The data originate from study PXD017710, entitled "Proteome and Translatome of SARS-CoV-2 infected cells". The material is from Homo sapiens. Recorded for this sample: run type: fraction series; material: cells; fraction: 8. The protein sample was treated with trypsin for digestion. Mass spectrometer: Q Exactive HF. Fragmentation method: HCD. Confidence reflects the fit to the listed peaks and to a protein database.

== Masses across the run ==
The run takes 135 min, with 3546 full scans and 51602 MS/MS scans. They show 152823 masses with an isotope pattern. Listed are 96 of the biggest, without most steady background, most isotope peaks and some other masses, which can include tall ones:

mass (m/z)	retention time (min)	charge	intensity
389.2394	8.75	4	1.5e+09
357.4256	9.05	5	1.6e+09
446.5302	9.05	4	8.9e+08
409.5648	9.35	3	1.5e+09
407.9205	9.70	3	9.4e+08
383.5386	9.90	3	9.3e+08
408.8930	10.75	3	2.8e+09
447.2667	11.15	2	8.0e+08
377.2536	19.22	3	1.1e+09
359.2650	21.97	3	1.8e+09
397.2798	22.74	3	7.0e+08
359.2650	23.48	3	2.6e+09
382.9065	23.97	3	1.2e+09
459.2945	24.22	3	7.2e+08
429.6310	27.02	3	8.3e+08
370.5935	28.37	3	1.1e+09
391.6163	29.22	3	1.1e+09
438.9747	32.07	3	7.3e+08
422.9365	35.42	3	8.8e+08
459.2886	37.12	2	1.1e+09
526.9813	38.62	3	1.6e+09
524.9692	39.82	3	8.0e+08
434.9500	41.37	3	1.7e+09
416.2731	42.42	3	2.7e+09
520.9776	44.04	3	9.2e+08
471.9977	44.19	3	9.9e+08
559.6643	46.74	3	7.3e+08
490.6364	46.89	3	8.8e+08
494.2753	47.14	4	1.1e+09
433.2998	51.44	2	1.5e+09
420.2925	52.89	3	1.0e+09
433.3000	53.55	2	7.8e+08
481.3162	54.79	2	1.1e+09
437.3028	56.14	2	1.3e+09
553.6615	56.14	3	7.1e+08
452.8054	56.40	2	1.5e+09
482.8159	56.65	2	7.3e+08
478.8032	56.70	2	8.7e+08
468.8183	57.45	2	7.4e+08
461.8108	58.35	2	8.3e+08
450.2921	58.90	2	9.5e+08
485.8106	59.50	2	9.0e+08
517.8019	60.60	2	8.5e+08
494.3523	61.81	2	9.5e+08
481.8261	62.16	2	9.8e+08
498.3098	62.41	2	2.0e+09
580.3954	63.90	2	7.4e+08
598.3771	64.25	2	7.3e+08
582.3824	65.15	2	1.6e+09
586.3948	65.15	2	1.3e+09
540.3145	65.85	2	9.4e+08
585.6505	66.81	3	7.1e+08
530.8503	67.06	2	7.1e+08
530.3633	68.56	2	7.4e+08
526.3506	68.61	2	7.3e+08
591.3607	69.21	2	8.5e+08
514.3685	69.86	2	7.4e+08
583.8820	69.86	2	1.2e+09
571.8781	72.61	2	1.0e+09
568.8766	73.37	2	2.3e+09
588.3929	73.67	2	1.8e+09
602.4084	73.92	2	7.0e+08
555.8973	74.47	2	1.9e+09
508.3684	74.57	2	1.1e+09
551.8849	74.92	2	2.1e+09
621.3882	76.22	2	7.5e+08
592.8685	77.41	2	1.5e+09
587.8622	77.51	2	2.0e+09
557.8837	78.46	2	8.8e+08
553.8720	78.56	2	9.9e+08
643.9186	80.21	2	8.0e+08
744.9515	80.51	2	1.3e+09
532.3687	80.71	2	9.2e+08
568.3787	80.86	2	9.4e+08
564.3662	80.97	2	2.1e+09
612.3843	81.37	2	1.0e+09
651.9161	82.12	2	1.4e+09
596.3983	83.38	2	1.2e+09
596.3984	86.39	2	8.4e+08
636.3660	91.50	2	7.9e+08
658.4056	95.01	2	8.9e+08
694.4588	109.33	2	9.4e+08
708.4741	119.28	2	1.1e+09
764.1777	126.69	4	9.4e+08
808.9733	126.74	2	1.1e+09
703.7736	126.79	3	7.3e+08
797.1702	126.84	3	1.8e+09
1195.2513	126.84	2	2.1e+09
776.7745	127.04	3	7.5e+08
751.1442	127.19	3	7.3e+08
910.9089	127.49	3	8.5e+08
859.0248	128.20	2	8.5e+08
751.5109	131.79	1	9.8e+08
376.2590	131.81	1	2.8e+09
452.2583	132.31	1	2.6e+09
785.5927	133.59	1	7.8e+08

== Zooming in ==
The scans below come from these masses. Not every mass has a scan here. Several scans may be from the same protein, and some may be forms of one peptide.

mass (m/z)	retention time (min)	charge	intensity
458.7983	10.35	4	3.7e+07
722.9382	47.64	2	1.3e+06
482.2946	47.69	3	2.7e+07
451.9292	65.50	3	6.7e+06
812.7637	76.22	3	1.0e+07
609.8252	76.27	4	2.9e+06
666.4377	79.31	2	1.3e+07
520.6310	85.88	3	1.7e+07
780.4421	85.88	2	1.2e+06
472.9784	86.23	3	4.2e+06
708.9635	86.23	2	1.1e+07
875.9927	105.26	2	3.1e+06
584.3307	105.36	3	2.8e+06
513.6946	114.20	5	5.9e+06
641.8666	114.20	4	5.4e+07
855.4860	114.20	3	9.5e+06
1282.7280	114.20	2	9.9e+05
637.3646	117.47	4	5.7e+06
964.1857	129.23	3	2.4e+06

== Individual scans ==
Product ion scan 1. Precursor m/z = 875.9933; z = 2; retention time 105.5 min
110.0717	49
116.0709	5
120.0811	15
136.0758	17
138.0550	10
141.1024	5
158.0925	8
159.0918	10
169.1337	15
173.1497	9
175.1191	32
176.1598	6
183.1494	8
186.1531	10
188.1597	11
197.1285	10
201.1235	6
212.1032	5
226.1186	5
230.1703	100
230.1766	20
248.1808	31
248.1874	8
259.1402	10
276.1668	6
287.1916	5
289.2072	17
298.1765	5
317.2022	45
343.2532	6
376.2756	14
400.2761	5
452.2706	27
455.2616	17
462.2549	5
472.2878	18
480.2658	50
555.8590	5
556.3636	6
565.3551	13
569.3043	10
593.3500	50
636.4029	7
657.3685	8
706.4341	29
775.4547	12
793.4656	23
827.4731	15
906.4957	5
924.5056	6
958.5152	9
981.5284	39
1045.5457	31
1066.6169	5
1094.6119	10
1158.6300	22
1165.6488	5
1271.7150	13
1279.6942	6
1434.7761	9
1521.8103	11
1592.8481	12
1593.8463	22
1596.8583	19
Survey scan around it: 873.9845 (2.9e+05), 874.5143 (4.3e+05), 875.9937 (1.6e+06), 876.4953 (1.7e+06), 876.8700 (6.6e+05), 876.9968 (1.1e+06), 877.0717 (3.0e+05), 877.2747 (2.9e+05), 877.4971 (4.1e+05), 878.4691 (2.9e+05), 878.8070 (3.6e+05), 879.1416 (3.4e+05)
Peak annotations: 136.0758 Imm-Y | 158.0925 y1-NH3 | 169.1337 int PV-CO | 175.1191 y1 | 197.1285 int PV | 201.1235 int LS | 212.1032 int NP | 230.1703 tag ion | 259.1402 y2-NH3 | 276.1668 y2 | 289.2072 a1 | 298.1765 int PVT | 317.2022 b1 | 452.2706 a2 | 455.2616 y4-NH3 | 462.2549 b2-H2O | 472.2878 y4 | 480.2658 b2 | 565.3551 a3 | 569.3043 y5-NH3 | 593.3500 b3 | 657.3685 y6 | 706.4341 b4 | 775.4547 b5-H2O | 793.4656 b5 | 827.4731 y8 | 906.4957 b6-H2O | 924.5056 b6 | 958.5152 y9 | 981.5284 b7 | 1045.5457 y10 | 1066.6169 a8 | 1094.6119 b8 | 1158.6300 y11 | 1165.6488 b9 | 1271.7150 y12 | 1279.6942 b10 | 1434.7761 y13
Top candidate: [+229.1629]-SYLLSMGIANPVTR [0.99]
Protein: Vacuolar protein-sorting-associated protein 36 (VPS36, Q86VN1)

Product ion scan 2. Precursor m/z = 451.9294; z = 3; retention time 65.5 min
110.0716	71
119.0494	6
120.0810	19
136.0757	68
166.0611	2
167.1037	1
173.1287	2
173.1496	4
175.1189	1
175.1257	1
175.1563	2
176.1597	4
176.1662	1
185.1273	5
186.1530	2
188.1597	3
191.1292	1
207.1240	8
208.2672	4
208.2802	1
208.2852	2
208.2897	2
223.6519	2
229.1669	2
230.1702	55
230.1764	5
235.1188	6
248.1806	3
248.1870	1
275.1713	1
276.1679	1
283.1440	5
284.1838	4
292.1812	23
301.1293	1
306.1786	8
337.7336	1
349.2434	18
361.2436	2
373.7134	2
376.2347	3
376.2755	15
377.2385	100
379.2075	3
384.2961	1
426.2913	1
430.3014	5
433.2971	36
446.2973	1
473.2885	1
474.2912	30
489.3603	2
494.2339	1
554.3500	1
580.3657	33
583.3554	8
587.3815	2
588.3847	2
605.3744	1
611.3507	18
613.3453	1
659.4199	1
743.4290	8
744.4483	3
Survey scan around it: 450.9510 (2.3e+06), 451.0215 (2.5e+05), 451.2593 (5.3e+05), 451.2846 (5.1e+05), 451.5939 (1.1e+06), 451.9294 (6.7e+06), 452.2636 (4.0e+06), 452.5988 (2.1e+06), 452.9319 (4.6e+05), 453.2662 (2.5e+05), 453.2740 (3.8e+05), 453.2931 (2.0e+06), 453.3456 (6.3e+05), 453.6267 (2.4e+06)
Peak annotations: 110.0716 Imm-H | 120.0810 Imm-F | 136.0757 Imm-Y | 207.1240 int PH-CO | 230.1702 tag ion | 235.1188 int PH | 301.1293 int HY | 306.1786 b3++ | 349.2434 a1 | 376.2755 y1 | 377.2385 b1 | 433.2971 y2 | 446.2973 a2 | 474.2912 b2 | 580.3657 y3 | 583.3554 a3 | 611.3507 b3 | 743.4290 y4
Top candidate: [+229.1629]-FPHYFGK[+229.1629] [0.99]
Protein: CWF19-like protein 2 (CWF19L2, Q2TBE0)

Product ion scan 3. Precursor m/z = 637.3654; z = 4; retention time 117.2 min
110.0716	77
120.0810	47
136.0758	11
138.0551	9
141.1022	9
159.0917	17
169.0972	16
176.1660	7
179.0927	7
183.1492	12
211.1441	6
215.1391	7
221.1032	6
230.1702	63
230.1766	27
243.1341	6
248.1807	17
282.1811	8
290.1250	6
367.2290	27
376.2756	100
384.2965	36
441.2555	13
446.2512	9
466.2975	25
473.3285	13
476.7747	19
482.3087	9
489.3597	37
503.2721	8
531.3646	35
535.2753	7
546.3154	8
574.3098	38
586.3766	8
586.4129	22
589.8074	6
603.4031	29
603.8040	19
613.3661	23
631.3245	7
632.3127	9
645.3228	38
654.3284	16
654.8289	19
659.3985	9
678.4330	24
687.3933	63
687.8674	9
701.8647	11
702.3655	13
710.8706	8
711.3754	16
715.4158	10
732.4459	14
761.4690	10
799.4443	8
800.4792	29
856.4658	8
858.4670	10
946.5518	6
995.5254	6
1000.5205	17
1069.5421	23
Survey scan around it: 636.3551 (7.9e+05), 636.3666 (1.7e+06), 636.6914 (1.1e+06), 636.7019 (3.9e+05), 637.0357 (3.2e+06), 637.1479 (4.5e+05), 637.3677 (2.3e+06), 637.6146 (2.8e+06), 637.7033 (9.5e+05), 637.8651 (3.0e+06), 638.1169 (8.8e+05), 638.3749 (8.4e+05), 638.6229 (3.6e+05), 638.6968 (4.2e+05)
Peak annotations: 110.0716 Imm-H | 120.0810 Imm-F | 141.1022 int PA-CO | 159.0917 Imm-W | 169.0972 int PA | 183.1492 int LP-CO | 211.1441 int LP | 215.1391 int TL | 230.1702 tag ion | 243.1341 int LE | 282.1811 int LPA | 367.2290 b1 | 376.2756 y1 | 466.2975 b2 | 489.3597 y2 | 535.2753 b8++ | 586.3766 y3-NH3 | 603.4031 y3 | 603.8040 b9++ | 613.3661 b3 | 645.3228 b10-H2O++ | 654.3284 b10++ | 654.8289 b10++ isotope | 701.8647 b11-H2O++ | 702.3655 b11-H2O++ isotope | 710.8706 b11++ | 715.4158 y4-NH3 | 732.4459 y4 | 799.4443 b4 | 856.4658 b5 | 1000.5205 b7 | 1069.5421 b8
Top candidate: [+229.1629]-HVFWGSGS[-18.0106]HTLPALLENLK[+229.1629] [0.80] / [+229.1629]-HVFWGS[-18.0106]GSHTLPALLENLK[+229.1629] [0.10]
Positional isomers that this scan does not fully resolve.
Protein: Transferrin receptor protein 1 (TFRC, P02786)

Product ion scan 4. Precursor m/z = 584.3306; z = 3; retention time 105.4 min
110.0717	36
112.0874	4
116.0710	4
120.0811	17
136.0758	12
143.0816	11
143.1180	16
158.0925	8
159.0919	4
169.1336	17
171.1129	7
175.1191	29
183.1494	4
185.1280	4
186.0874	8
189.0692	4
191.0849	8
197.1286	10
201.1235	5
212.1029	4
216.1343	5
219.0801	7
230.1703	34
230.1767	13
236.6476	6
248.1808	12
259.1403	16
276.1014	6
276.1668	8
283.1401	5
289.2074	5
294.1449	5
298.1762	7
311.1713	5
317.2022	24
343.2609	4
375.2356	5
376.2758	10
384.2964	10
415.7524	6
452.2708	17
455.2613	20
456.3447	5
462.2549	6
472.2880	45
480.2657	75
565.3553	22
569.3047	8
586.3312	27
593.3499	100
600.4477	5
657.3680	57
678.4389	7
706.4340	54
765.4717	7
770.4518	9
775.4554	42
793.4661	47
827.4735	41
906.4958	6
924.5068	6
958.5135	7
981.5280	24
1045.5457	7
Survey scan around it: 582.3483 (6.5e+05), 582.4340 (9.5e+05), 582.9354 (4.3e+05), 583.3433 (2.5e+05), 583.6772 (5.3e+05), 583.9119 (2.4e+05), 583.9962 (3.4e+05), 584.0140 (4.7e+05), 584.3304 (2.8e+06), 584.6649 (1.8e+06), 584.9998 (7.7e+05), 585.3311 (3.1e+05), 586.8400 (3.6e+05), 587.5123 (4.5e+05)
The same neutral mass as scan 1, at another charge and at about the same time. Shared peaks include scan 1's b7, y1, y2, y4, y6, y8, y9 and y10.
Peak annotations: 112.0874 Imm-R-NH3 | 136.0758 Imm-Y | 143.1180 int GI-CO | 158.0925 y1-NH3 | 169.1336 int PV-CO | 171.1129 int GI | 175.1191 y1 | 185.1280 int IA | 186.0874 int AN | 189.0692 int MG | 191.0849 int SM-CO | 197.1286 int PV | 201.1235 int LS | 212.1029 int NP | 219.0801 int SM | 230.1703 tag ion | 236.6476 y4++ | 259.1403 y2-NH3 | 276.1014 int SMG | 276.1668 y2 | 283.1401 int ANP | 289.2074 a1 | 298.1762 int PVT | 311.1713 int NPV | 317.2022 b1 | 375.2356 y3 | 452.2708 a2 | 455.2613 y4-NH3 | 462.2549 b2-H2O | 472.2880 y4 | 480.2657 b2 | 565.3553 a3 | 569.3047 y5-NH3 | 586.3312 y5 | 593.3499 b3 | 657.3680 y6 | 678.4389 a4 | 706.4340 b4 | 765.4717 a5 | 770.4518 y7 | 775.4554 b5-H2O | 793.4661 b5 | 827.4735 y8 | 906.4958 b6-H2O | 924.5068 b6 | 958.5135 y9 | 981.5280 b7 | 1045.5457 y10
Top candidate: [+229.1629]-SYLLSMGIANPVTR [0.99]
Protein: Vacuolar protein-sorting-associated protein 36 (VPS36, Q86VN1)

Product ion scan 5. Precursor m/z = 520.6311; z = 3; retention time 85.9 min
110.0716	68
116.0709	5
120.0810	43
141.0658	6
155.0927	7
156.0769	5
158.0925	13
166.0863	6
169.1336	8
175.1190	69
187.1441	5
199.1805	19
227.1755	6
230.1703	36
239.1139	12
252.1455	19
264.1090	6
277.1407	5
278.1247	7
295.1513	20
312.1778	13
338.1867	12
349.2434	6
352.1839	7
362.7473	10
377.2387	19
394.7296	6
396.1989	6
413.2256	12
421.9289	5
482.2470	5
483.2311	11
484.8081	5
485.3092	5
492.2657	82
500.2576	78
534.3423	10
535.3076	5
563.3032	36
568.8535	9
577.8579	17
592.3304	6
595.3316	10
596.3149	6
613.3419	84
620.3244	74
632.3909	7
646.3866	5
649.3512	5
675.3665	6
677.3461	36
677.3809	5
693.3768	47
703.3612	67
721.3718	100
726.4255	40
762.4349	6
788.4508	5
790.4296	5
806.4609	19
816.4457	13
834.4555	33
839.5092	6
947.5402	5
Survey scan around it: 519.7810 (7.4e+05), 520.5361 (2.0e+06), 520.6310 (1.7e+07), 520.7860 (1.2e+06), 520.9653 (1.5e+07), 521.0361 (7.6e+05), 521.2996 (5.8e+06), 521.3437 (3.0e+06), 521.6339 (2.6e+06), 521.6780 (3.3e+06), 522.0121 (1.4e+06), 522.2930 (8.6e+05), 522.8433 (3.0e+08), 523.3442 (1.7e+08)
Peak annotations: 110.0716 Imm-H | 120.0810 Imm-F | 158.0925 y1-NH3 | 175.1190 y1 | 199.1805 int LL-CO | 227.1755 int LL | 230.1703 tag ion | 239.1139 int TH | 295.1513 y2-NH3 | 312.1778 y2 | 349.2434 a1 | 377.2387 b1 | 396.1989 y3-NH3 | 413.2256 y3 | 482.2470 y4-H2O | 483.2311 y4-NH3 | 492.2657 b2 | 500.2576 y4 | 535.3076 a3 | 563.3032 b3 | 592.3304 y11++ | 595.3316 y5-H2O | 596.3149 y5-NH3 | 613.3419 y5 | 620.3244 b4 | 693.3768 a5 | 703.3612 b5-H2O | 721.3718 b5 | 726.4255 y6 | 806.4609 a6 | 816.4457 b6-H2O | 834.4555 b6 | 839.5092 y7 | 947.5402 b7
Top candidate: [+229.1629]-FDAGTLLLSTHR [0.99]
Protein: Vacuolar protein-sorting-associated protein 36 (VPS36, Q86VN1)

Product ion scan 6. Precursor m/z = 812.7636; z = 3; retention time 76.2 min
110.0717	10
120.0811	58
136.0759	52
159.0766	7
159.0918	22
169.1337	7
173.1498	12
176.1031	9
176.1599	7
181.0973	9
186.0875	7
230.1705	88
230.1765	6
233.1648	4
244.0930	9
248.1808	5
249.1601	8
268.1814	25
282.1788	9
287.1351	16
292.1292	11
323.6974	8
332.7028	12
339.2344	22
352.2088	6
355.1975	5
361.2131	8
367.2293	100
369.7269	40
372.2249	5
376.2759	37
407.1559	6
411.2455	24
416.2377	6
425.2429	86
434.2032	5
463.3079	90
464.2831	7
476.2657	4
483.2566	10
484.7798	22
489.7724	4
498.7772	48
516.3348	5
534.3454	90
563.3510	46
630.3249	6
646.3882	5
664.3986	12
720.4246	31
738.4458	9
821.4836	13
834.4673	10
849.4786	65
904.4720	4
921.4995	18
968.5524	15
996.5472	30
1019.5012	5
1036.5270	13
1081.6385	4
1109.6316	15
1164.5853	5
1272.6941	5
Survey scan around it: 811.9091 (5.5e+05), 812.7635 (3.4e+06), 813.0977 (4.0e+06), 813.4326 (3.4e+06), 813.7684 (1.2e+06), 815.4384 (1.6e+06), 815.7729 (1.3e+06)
Peak annotations: 110.0717 Imm-H | 120.0811 Imm-F | 136.0759 Imm-Y | 159.0766 int TG | 159.0918 Imm-W | 186.0875 int GQ | 230.1705 tag ion | 244.0930 int QD | 282.1788 b3++ | 287.1351 int TGQ | 292.1292 int YQ | 323.6974 b4-H2O++ | 332.7028 b4++ | 339.2344 a1 | 352.2088 b5-H2O++ | 355.1975 int PVTG | 361.2131 b5++ | 367.2293 b1 | 376.2759 y1 | 407.1559 int YQD | 416.2377 b6-H2O++ | 425.2429 b6++ | 434.2032 int TGQF | 463.3079 y2 | 464.2831 b2 | 483.2566 int PVTGQ | 489.7724 b7-H2O++ | 498.7772 b7++ | 516.3348 y3-H2O | 534.3454 y3 | 563.3510 b3 | 630.3249 int PVTGQF | 646.3882 b4-H2O | 664.3986 b4 | 720.4246 y4 | 821.4836 a6 | 834.4673 y5 | 849.4786 b6 | 904.4720 y6-NH3 | 921.4995 y6 | 968.5524 a7 | 996.5472 b7 | 1019.5012 y7-NH3 | 1036.5270 y7 | 1081.6385 a8 | 1109.6316 b8 | 1164.5853 y8 | 1272.6941 b9
Top candidate: [+229.1629]-HPVTGQFLYQDSNWASK[+229.1629] [0.99]
Protein: Transferrin receptor protein 1 (TFRC, P02786)

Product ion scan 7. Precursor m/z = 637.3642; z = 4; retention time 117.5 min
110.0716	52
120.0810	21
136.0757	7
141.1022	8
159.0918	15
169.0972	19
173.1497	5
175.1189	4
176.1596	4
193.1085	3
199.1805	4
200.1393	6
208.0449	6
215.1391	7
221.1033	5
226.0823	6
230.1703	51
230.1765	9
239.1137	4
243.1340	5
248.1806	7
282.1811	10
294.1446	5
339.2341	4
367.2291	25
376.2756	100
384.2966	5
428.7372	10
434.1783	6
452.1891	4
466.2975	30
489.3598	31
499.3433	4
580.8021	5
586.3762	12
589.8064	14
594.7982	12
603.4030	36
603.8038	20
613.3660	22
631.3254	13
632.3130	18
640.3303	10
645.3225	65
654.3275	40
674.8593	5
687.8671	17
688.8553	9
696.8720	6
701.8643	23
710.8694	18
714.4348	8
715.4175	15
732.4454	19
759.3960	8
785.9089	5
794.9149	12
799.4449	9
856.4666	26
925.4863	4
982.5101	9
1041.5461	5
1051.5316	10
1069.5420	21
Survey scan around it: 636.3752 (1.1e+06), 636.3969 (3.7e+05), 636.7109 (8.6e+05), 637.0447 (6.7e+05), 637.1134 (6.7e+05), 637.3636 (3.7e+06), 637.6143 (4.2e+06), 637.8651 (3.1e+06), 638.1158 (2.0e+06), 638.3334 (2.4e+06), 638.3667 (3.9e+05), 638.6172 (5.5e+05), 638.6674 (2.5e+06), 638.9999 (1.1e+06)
Peak annotations: 110.0716 Imm-H | 120.0810 Imm-F | 141.1022 int PA-CO | 159.0918 Imm-W | 169.0972 int PA | 215.1391 int TL | 221.1033 int HT-H2O | 230.1703 tag ion | 239.1137 int HT | 243.1340 int LE | 282.1811 int LPA | 339.2341 a1 | 367.2291 b1 | 376.2756 y1 | 428.7372 b5++ | 466.2975 b2 | 489.3598 y2 | 586.3762 y3-NH3 | 594.7982 b9-H2O++ | 603.4030 y3 | 603.8038 b9++ | 613.3660 b3 | 645.3225 b10-H2O++ | 654.3275 b10++ | 701.8643 b11-H2O++ | 710.8694 b11++ | 714.4348 y4-H2O | 715.4175 y4-NH3 | 732.4454 y4 | 759.3960 b12++ | 785.9089 b13-H2O++ | 794.9149 b13++ | 799.4449 b4 | 856.4666 b5 | 925.4863 b6 | 982.5101 b7 | 1041.5461 a8 | 1051.5316 b8-H2O | 1069.5420 b8
Top candidate: [+229.1629]-HVFWGS[-18.0106]GSHTLPALLENLK[+229.1629] [0.60] / [+229.1629]-HVFWGSGS[-18.0106]HTLPALLENLK[+229.1629] [0.30]
Positional isomers that this scan does not fully resolve.
Protein: Transferrin receptor protein 1 (TFRC, P02786)

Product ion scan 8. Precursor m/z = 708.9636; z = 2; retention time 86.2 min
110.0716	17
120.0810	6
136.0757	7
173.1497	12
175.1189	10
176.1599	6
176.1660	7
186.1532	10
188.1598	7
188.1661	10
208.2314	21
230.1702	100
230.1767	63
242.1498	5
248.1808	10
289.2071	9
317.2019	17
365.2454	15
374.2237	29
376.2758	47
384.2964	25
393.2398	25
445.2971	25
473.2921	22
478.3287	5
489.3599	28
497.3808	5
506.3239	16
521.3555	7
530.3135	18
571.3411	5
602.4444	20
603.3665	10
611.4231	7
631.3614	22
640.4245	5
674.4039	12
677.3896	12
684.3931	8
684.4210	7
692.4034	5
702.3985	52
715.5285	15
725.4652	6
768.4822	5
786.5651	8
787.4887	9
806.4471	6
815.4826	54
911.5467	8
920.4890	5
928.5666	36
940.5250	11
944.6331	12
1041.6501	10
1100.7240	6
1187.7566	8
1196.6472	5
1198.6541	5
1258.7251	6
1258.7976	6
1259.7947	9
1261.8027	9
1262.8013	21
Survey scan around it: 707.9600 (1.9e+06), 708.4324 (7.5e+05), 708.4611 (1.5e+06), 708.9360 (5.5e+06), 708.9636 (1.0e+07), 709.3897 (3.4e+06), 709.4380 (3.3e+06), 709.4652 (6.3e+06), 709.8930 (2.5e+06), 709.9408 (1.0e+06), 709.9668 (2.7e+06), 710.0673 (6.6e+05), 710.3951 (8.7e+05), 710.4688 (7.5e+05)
Peak annotations: 230.1702 tag ion | 289.2071 a1 | 317.2019 b1 | 374.2237 b2 | 376.2758 y1 | 445.2971 a3 | 473.2921 b3 | 489.3599 y2 | 530.3135 b4 | 602.4444 y3 | 603.3665 a5 | 631.3614 b5 | 674.4039 a6 | 684.3931 b6-H2O | 702.3985 b6 | 715.5285 y4 | 786.5651 y5 | 787.4887 a7 | 815.4826 b7 | 928.5666 b8 | 944.6331 y7 | 1041.6501 b9 | 1100.7240 y9
Top candidate: [+229.1629]-SGVGTALLLK[+229.1629] [0.99]
Protein: Transferrin receptor protein 1 (TFRC, P02786)

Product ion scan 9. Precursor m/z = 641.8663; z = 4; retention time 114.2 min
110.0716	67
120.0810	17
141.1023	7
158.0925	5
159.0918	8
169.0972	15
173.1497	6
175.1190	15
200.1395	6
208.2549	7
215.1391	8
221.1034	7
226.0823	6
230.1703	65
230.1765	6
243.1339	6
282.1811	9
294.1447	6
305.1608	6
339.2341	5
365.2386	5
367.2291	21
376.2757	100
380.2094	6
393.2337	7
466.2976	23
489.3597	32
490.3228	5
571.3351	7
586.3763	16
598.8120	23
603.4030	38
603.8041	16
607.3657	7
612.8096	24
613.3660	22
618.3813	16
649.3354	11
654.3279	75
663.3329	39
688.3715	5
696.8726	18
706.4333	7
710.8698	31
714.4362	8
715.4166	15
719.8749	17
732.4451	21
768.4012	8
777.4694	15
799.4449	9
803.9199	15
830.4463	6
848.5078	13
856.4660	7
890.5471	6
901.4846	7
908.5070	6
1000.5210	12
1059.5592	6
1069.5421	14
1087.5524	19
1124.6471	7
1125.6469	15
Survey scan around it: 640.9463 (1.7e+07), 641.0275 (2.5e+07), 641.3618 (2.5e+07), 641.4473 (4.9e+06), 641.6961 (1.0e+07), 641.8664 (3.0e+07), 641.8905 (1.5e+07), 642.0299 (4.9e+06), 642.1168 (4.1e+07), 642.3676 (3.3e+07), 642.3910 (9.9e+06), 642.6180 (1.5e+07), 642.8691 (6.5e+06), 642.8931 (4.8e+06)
Peak annotations: 110.0716 Imm-H | 120.0810 Imm-F | 141.1023 int PA-CO | 159.0918 Imm-W | 169.0972 int PA | 215.1391 int TL | 230.1703 tag ion | 243.1339 int LE | 282.1811 int LPA | 339.2341 a1 | 367.2291 b1 | 376.2757 y1 | 466.2976 b2 | 489.3597 y2 | 586.3763 y3-NH3 | 603.4030 y3 | 603.8041 b9-H2O++ | 612.8096 b9++ | 613.3660 b3 | 654.3279 b10-H2O++ | 663.3329 b10++ | 710.8698 b11-H2O++ | 714.4362 y4-H2O | 715.4166 y4-NH3 | 719.8749 b11++ | 732.4451 y4 | 768.4012 b12++ | 799.4449 b4 | 803.9199 b13++ | 856.4660 b5 | 1000.5210 b7 | 1059.5592 a8 | 1069.5421 b8-H2O | 1087.5524 b8
Top candidate: [+229.1629]-HVFWGSGSHTLPALLENLK[+229.1629] [0.99]
Protein: Transferrin receptor protein 1 (TFRC, P02786)
Further peaks fit a co-eluting peptide: [+229.1629]-YLTVAAIFR/2 at m/z 641.89, with 175.1190 y1 | 607.3657 b3 | 706.4333 b4 | 777.4694 b5 | 848.5078 b6 | 890.5471 y8

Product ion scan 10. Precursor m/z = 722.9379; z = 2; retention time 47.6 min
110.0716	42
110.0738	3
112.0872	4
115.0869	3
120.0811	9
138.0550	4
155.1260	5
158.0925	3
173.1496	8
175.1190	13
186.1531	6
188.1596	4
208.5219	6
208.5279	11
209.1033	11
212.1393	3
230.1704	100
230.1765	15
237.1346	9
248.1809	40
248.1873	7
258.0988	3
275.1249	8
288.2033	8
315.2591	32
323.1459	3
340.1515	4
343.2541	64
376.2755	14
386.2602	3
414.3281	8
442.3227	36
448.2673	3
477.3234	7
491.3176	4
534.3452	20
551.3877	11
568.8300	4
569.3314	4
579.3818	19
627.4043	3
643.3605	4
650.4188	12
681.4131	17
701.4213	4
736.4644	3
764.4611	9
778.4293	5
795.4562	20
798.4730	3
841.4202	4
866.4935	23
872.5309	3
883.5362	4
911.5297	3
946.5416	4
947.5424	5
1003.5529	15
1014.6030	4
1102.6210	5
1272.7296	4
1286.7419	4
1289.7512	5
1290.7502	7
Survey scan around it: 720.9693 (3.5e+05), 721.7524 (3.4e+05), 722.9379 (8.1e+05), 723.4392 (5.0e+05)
Peak annotations: 110.0716 Imm-H | 120.0811 Imm-F | 209.1033 int HA | 230.1704 tag ion | 237.1346 int VH | 315.2591 a1 | 323.1459 int HAN | 343.2541 b1 | 376.2755 y1 | 414.3281 a2 | 442.3227 b2 | 477.3234 y2 | 534.3452 y3 | 551.3877 a3 | 579.3818 b3 | 650.4188 b4 | 681.4131 y4 | 736.4644 a5 | 764.4611 b5 | 778.4293 y5-NH3 | 795.4562 y5 | 866.4935 y6 | 883.5362 a6 | 911.5297 b6 | 1003.5529 y7 | 1102.6210 y8
Top candidate: [+229.1629]-LVHANFGTK[+229.1629] [0.99]
Protein: Transferrin receptor protein 1 (TFRC, P02786)

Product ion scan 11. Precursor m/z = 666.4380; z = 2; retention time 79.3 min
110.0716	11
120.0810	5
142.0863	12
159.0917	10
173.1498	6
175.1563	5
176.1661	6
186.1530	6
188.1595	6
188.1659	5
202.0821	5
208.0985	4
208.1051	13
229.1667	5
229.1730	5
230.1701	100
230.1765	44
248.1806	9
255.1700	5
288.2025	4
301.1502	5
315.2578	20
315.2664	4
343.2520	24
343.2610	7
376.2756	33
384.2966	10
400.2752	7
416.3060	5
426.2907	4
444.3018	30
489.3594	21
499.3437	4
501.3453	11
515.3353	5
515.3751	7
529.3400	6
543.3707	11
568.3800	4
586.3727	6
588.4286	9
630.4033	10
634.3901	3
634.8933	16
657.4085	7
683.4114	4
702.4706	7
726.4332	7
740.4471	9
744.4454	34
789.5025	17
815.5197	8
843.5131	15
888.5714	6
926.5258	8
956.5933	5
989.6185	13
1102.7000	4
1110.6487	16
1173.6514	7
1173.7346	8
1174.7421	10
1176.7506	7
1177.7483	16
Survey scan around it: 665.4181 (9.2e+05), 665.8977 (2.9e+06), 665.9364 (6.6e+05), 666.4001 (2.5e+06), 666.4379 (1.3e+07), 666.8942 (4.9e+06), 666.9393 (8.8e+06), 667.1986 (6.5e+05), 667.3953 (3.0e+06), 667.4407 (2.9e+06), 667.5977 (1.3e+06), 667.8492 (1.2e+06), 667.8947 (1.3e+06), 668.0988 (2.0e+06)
Peak annotations: 230.1701 tag ion | 301.1502 int VSN | 315.2578 a1 | 343.2520 b1 | 376.2756 y1 | 416.3060 a2 | 426.2907 b2-H2O | 444.3018 b2 | 489.3594 y2 | 515.3751 a3 | 543.3707 b3 | 588.4286 y3 | 630.4033 b4 | 702.4706 y4 | 726.4332 b5-H2O | 744.4454 b5 | 789.5025 y5 | 815.5197 a6 | 843.5131 b6 | 888.5714 y6 | 956.5933 b7 | 989.6185 y7
Top candidate: [+229.1629]-LTVSNVLK[+229.1629] [0.99]
Protein: Transferrin receptor protein 1 (TFRC, P02786)

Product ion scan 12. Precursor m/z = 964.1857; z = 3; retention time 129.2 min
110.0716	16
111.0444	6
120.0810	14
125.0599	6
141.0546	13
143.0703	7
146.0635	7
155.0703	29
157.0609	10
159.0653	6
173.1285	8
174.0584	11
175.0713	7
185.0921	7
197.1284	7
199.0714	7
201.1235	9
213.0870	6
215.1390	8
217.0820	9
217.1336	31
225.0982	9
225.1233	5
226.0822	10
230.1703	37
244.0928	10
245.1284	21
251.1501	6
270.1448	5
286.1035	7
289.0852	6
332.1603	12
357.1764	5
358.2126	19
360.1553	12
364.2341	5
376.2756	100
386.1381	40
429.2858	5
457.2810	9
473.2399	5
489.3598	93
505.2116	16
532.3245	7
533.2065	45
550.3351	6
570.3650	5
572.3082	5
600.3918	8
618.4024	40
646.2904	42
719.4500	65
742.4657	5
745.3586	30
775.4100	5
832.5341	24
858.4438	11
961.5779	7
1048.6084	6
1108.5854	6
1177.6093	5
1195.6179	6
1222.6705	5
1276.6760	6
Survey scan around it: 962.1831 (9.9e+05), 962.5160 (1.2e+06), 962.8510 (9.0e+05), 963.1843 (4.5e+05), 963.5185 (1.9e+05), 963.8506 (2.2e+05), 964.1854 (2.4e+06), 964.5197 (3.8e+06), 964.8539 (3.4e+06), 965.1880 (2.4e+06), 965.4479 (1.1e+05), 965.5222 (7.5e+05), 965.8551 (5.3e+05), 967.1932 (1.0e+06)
Peak annotations: 110.0716 Imm-H | 120.0810 Imm-F | 146.0635 a1 | 157.0609 int SS-H2O | 173.1285 int SL-CO | 174.0584 b1 | 175.0713 int SS | 185.0921 int DP-CO | 197.1284 int LT-H2O | 199.0714 int SE-H2O | 201.1235 int SL | 213.0870 int DP | 215.1390 int LT | 217.0820 int SE | 217.1336 int PF-CO | 225.0982 int HS | 230.1703 tag ion | 245.1284 int PF | 251.1501 int LH | 289.0852 b2 | 358.2126 int PFL | 360.1553 int DPF | 364.2341 int LLH | 376.2756 y1 | 386.1381 b3 | 457.2810 int PFLV | 473.2399 int DPFL | 489.3598 y2 | 505.2116 a4 | 533.2065 b4 | 570.3650 int PFLVL | 600.3918 y3-H2O | 618.4024 y3 | 646.2904 b5 | 719.4500 y4 | 745.3586 b6 | 832.5341 y5 | 858.4438 b7 | 961.5779 y6 | 1048.6084 y7 | 1108.5854 b9 | 1177.6093 b10-H2O | 1195.6179 b10 | 1222.6705 y9 | 1276.6760 b11-H2O
Top candidate: [+42.0106]-MDPFLVLLHSVSSSLSSSELTELK[+229.1629] [0.99]
Protein: FAS-associated death domain protein (FADD, Q13158)

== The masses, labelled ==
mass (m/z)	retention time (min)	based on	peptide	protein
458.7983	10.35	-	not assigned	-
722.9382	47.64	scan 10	[+229.1629]-LVHANFGTK[+229.1629]	TFRC
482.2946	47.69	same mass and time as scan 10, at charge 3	[+229.1629]-LVHANFGTK[+229.1629]	TFRC
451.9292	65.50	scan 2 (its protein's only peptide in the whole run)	[+229.1629]-FPHYFGK[+229.1629]	CWF19L2 (rests on one peptide)
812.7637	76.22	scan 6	[+229.1629]-HPVTGQFLYQDSNWASK[+229.1629]	TFRC
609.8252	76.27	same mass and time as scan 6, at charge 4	[+229.1629]-HPVTGQFLYQDSNWASK[+229.1629]	TFRC
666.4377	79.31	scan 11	[+229.1629]-LTVSNVLK[+229.1629]	TFRC
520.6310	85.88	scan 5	[+229.1629]-FDAGTLLLSTHR	VPS36
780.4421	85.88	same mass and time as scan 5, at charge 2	[+229.1629]-FDAGTLLLSTHR	VPS36
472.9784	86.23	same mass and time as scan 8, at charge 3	[+229.1629]-SGVGTALLLK[+229.1629]	TFRC
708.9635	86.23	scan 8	[+229.1629]-SGVGTALLLK[+229.1629]	TFRC
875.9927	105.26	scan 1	[+229.1629]-SYLLSMGIANPVTR	VPS36
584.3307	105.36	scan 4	[+229.1629]-SYLLSMGIANPVTR	VPS36
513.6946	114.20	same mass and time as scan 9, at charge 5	[+229.1629]-HVFWGSGSHTLPALLENLK[+229.1629]	TFRC
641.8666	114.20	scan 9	[+229.1629]-HVFWGSGSHTLPALLENLK[+229.1629]	TFRC
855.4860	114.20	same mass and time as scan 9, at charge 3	[+229.1629]-HVFWGSGSHTLPALLENLK[+229.1629]	TFRC
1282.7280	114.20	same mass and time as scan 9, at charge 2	[+229.1629]-HVFWGSGSHTLPALLENLK[+229.1629]	TFRC
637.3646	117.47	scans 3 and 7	[+229.1629]-HVFWGSGS[-18.0106]HTLPALLENLK[+229.1629] (site uncertain)	TFRC
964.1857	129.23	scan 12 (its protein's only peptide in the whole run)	[+42.0106]-MDPFLVLLHSVSSSLSSSELTELK[+229.1629]	FADD (rests on one peptide)

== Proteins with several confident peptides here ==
- Scans 1, 4 and 5: 2 peptides of Vacuolar protein-sorting-associated protein 36 (VPS36, Q86VN1). These scans cover residues 35-46 and 219-232 of its 386 residues.
- Scans 3, 6, 7, 8, 9, 10 and 11: 5 peptides of Transferrin receptor protein 1 (TFRC, P02786). These scans cover residues 232-240, 375-382, 419-428, 515-531 and 699-717 of its 760 residues.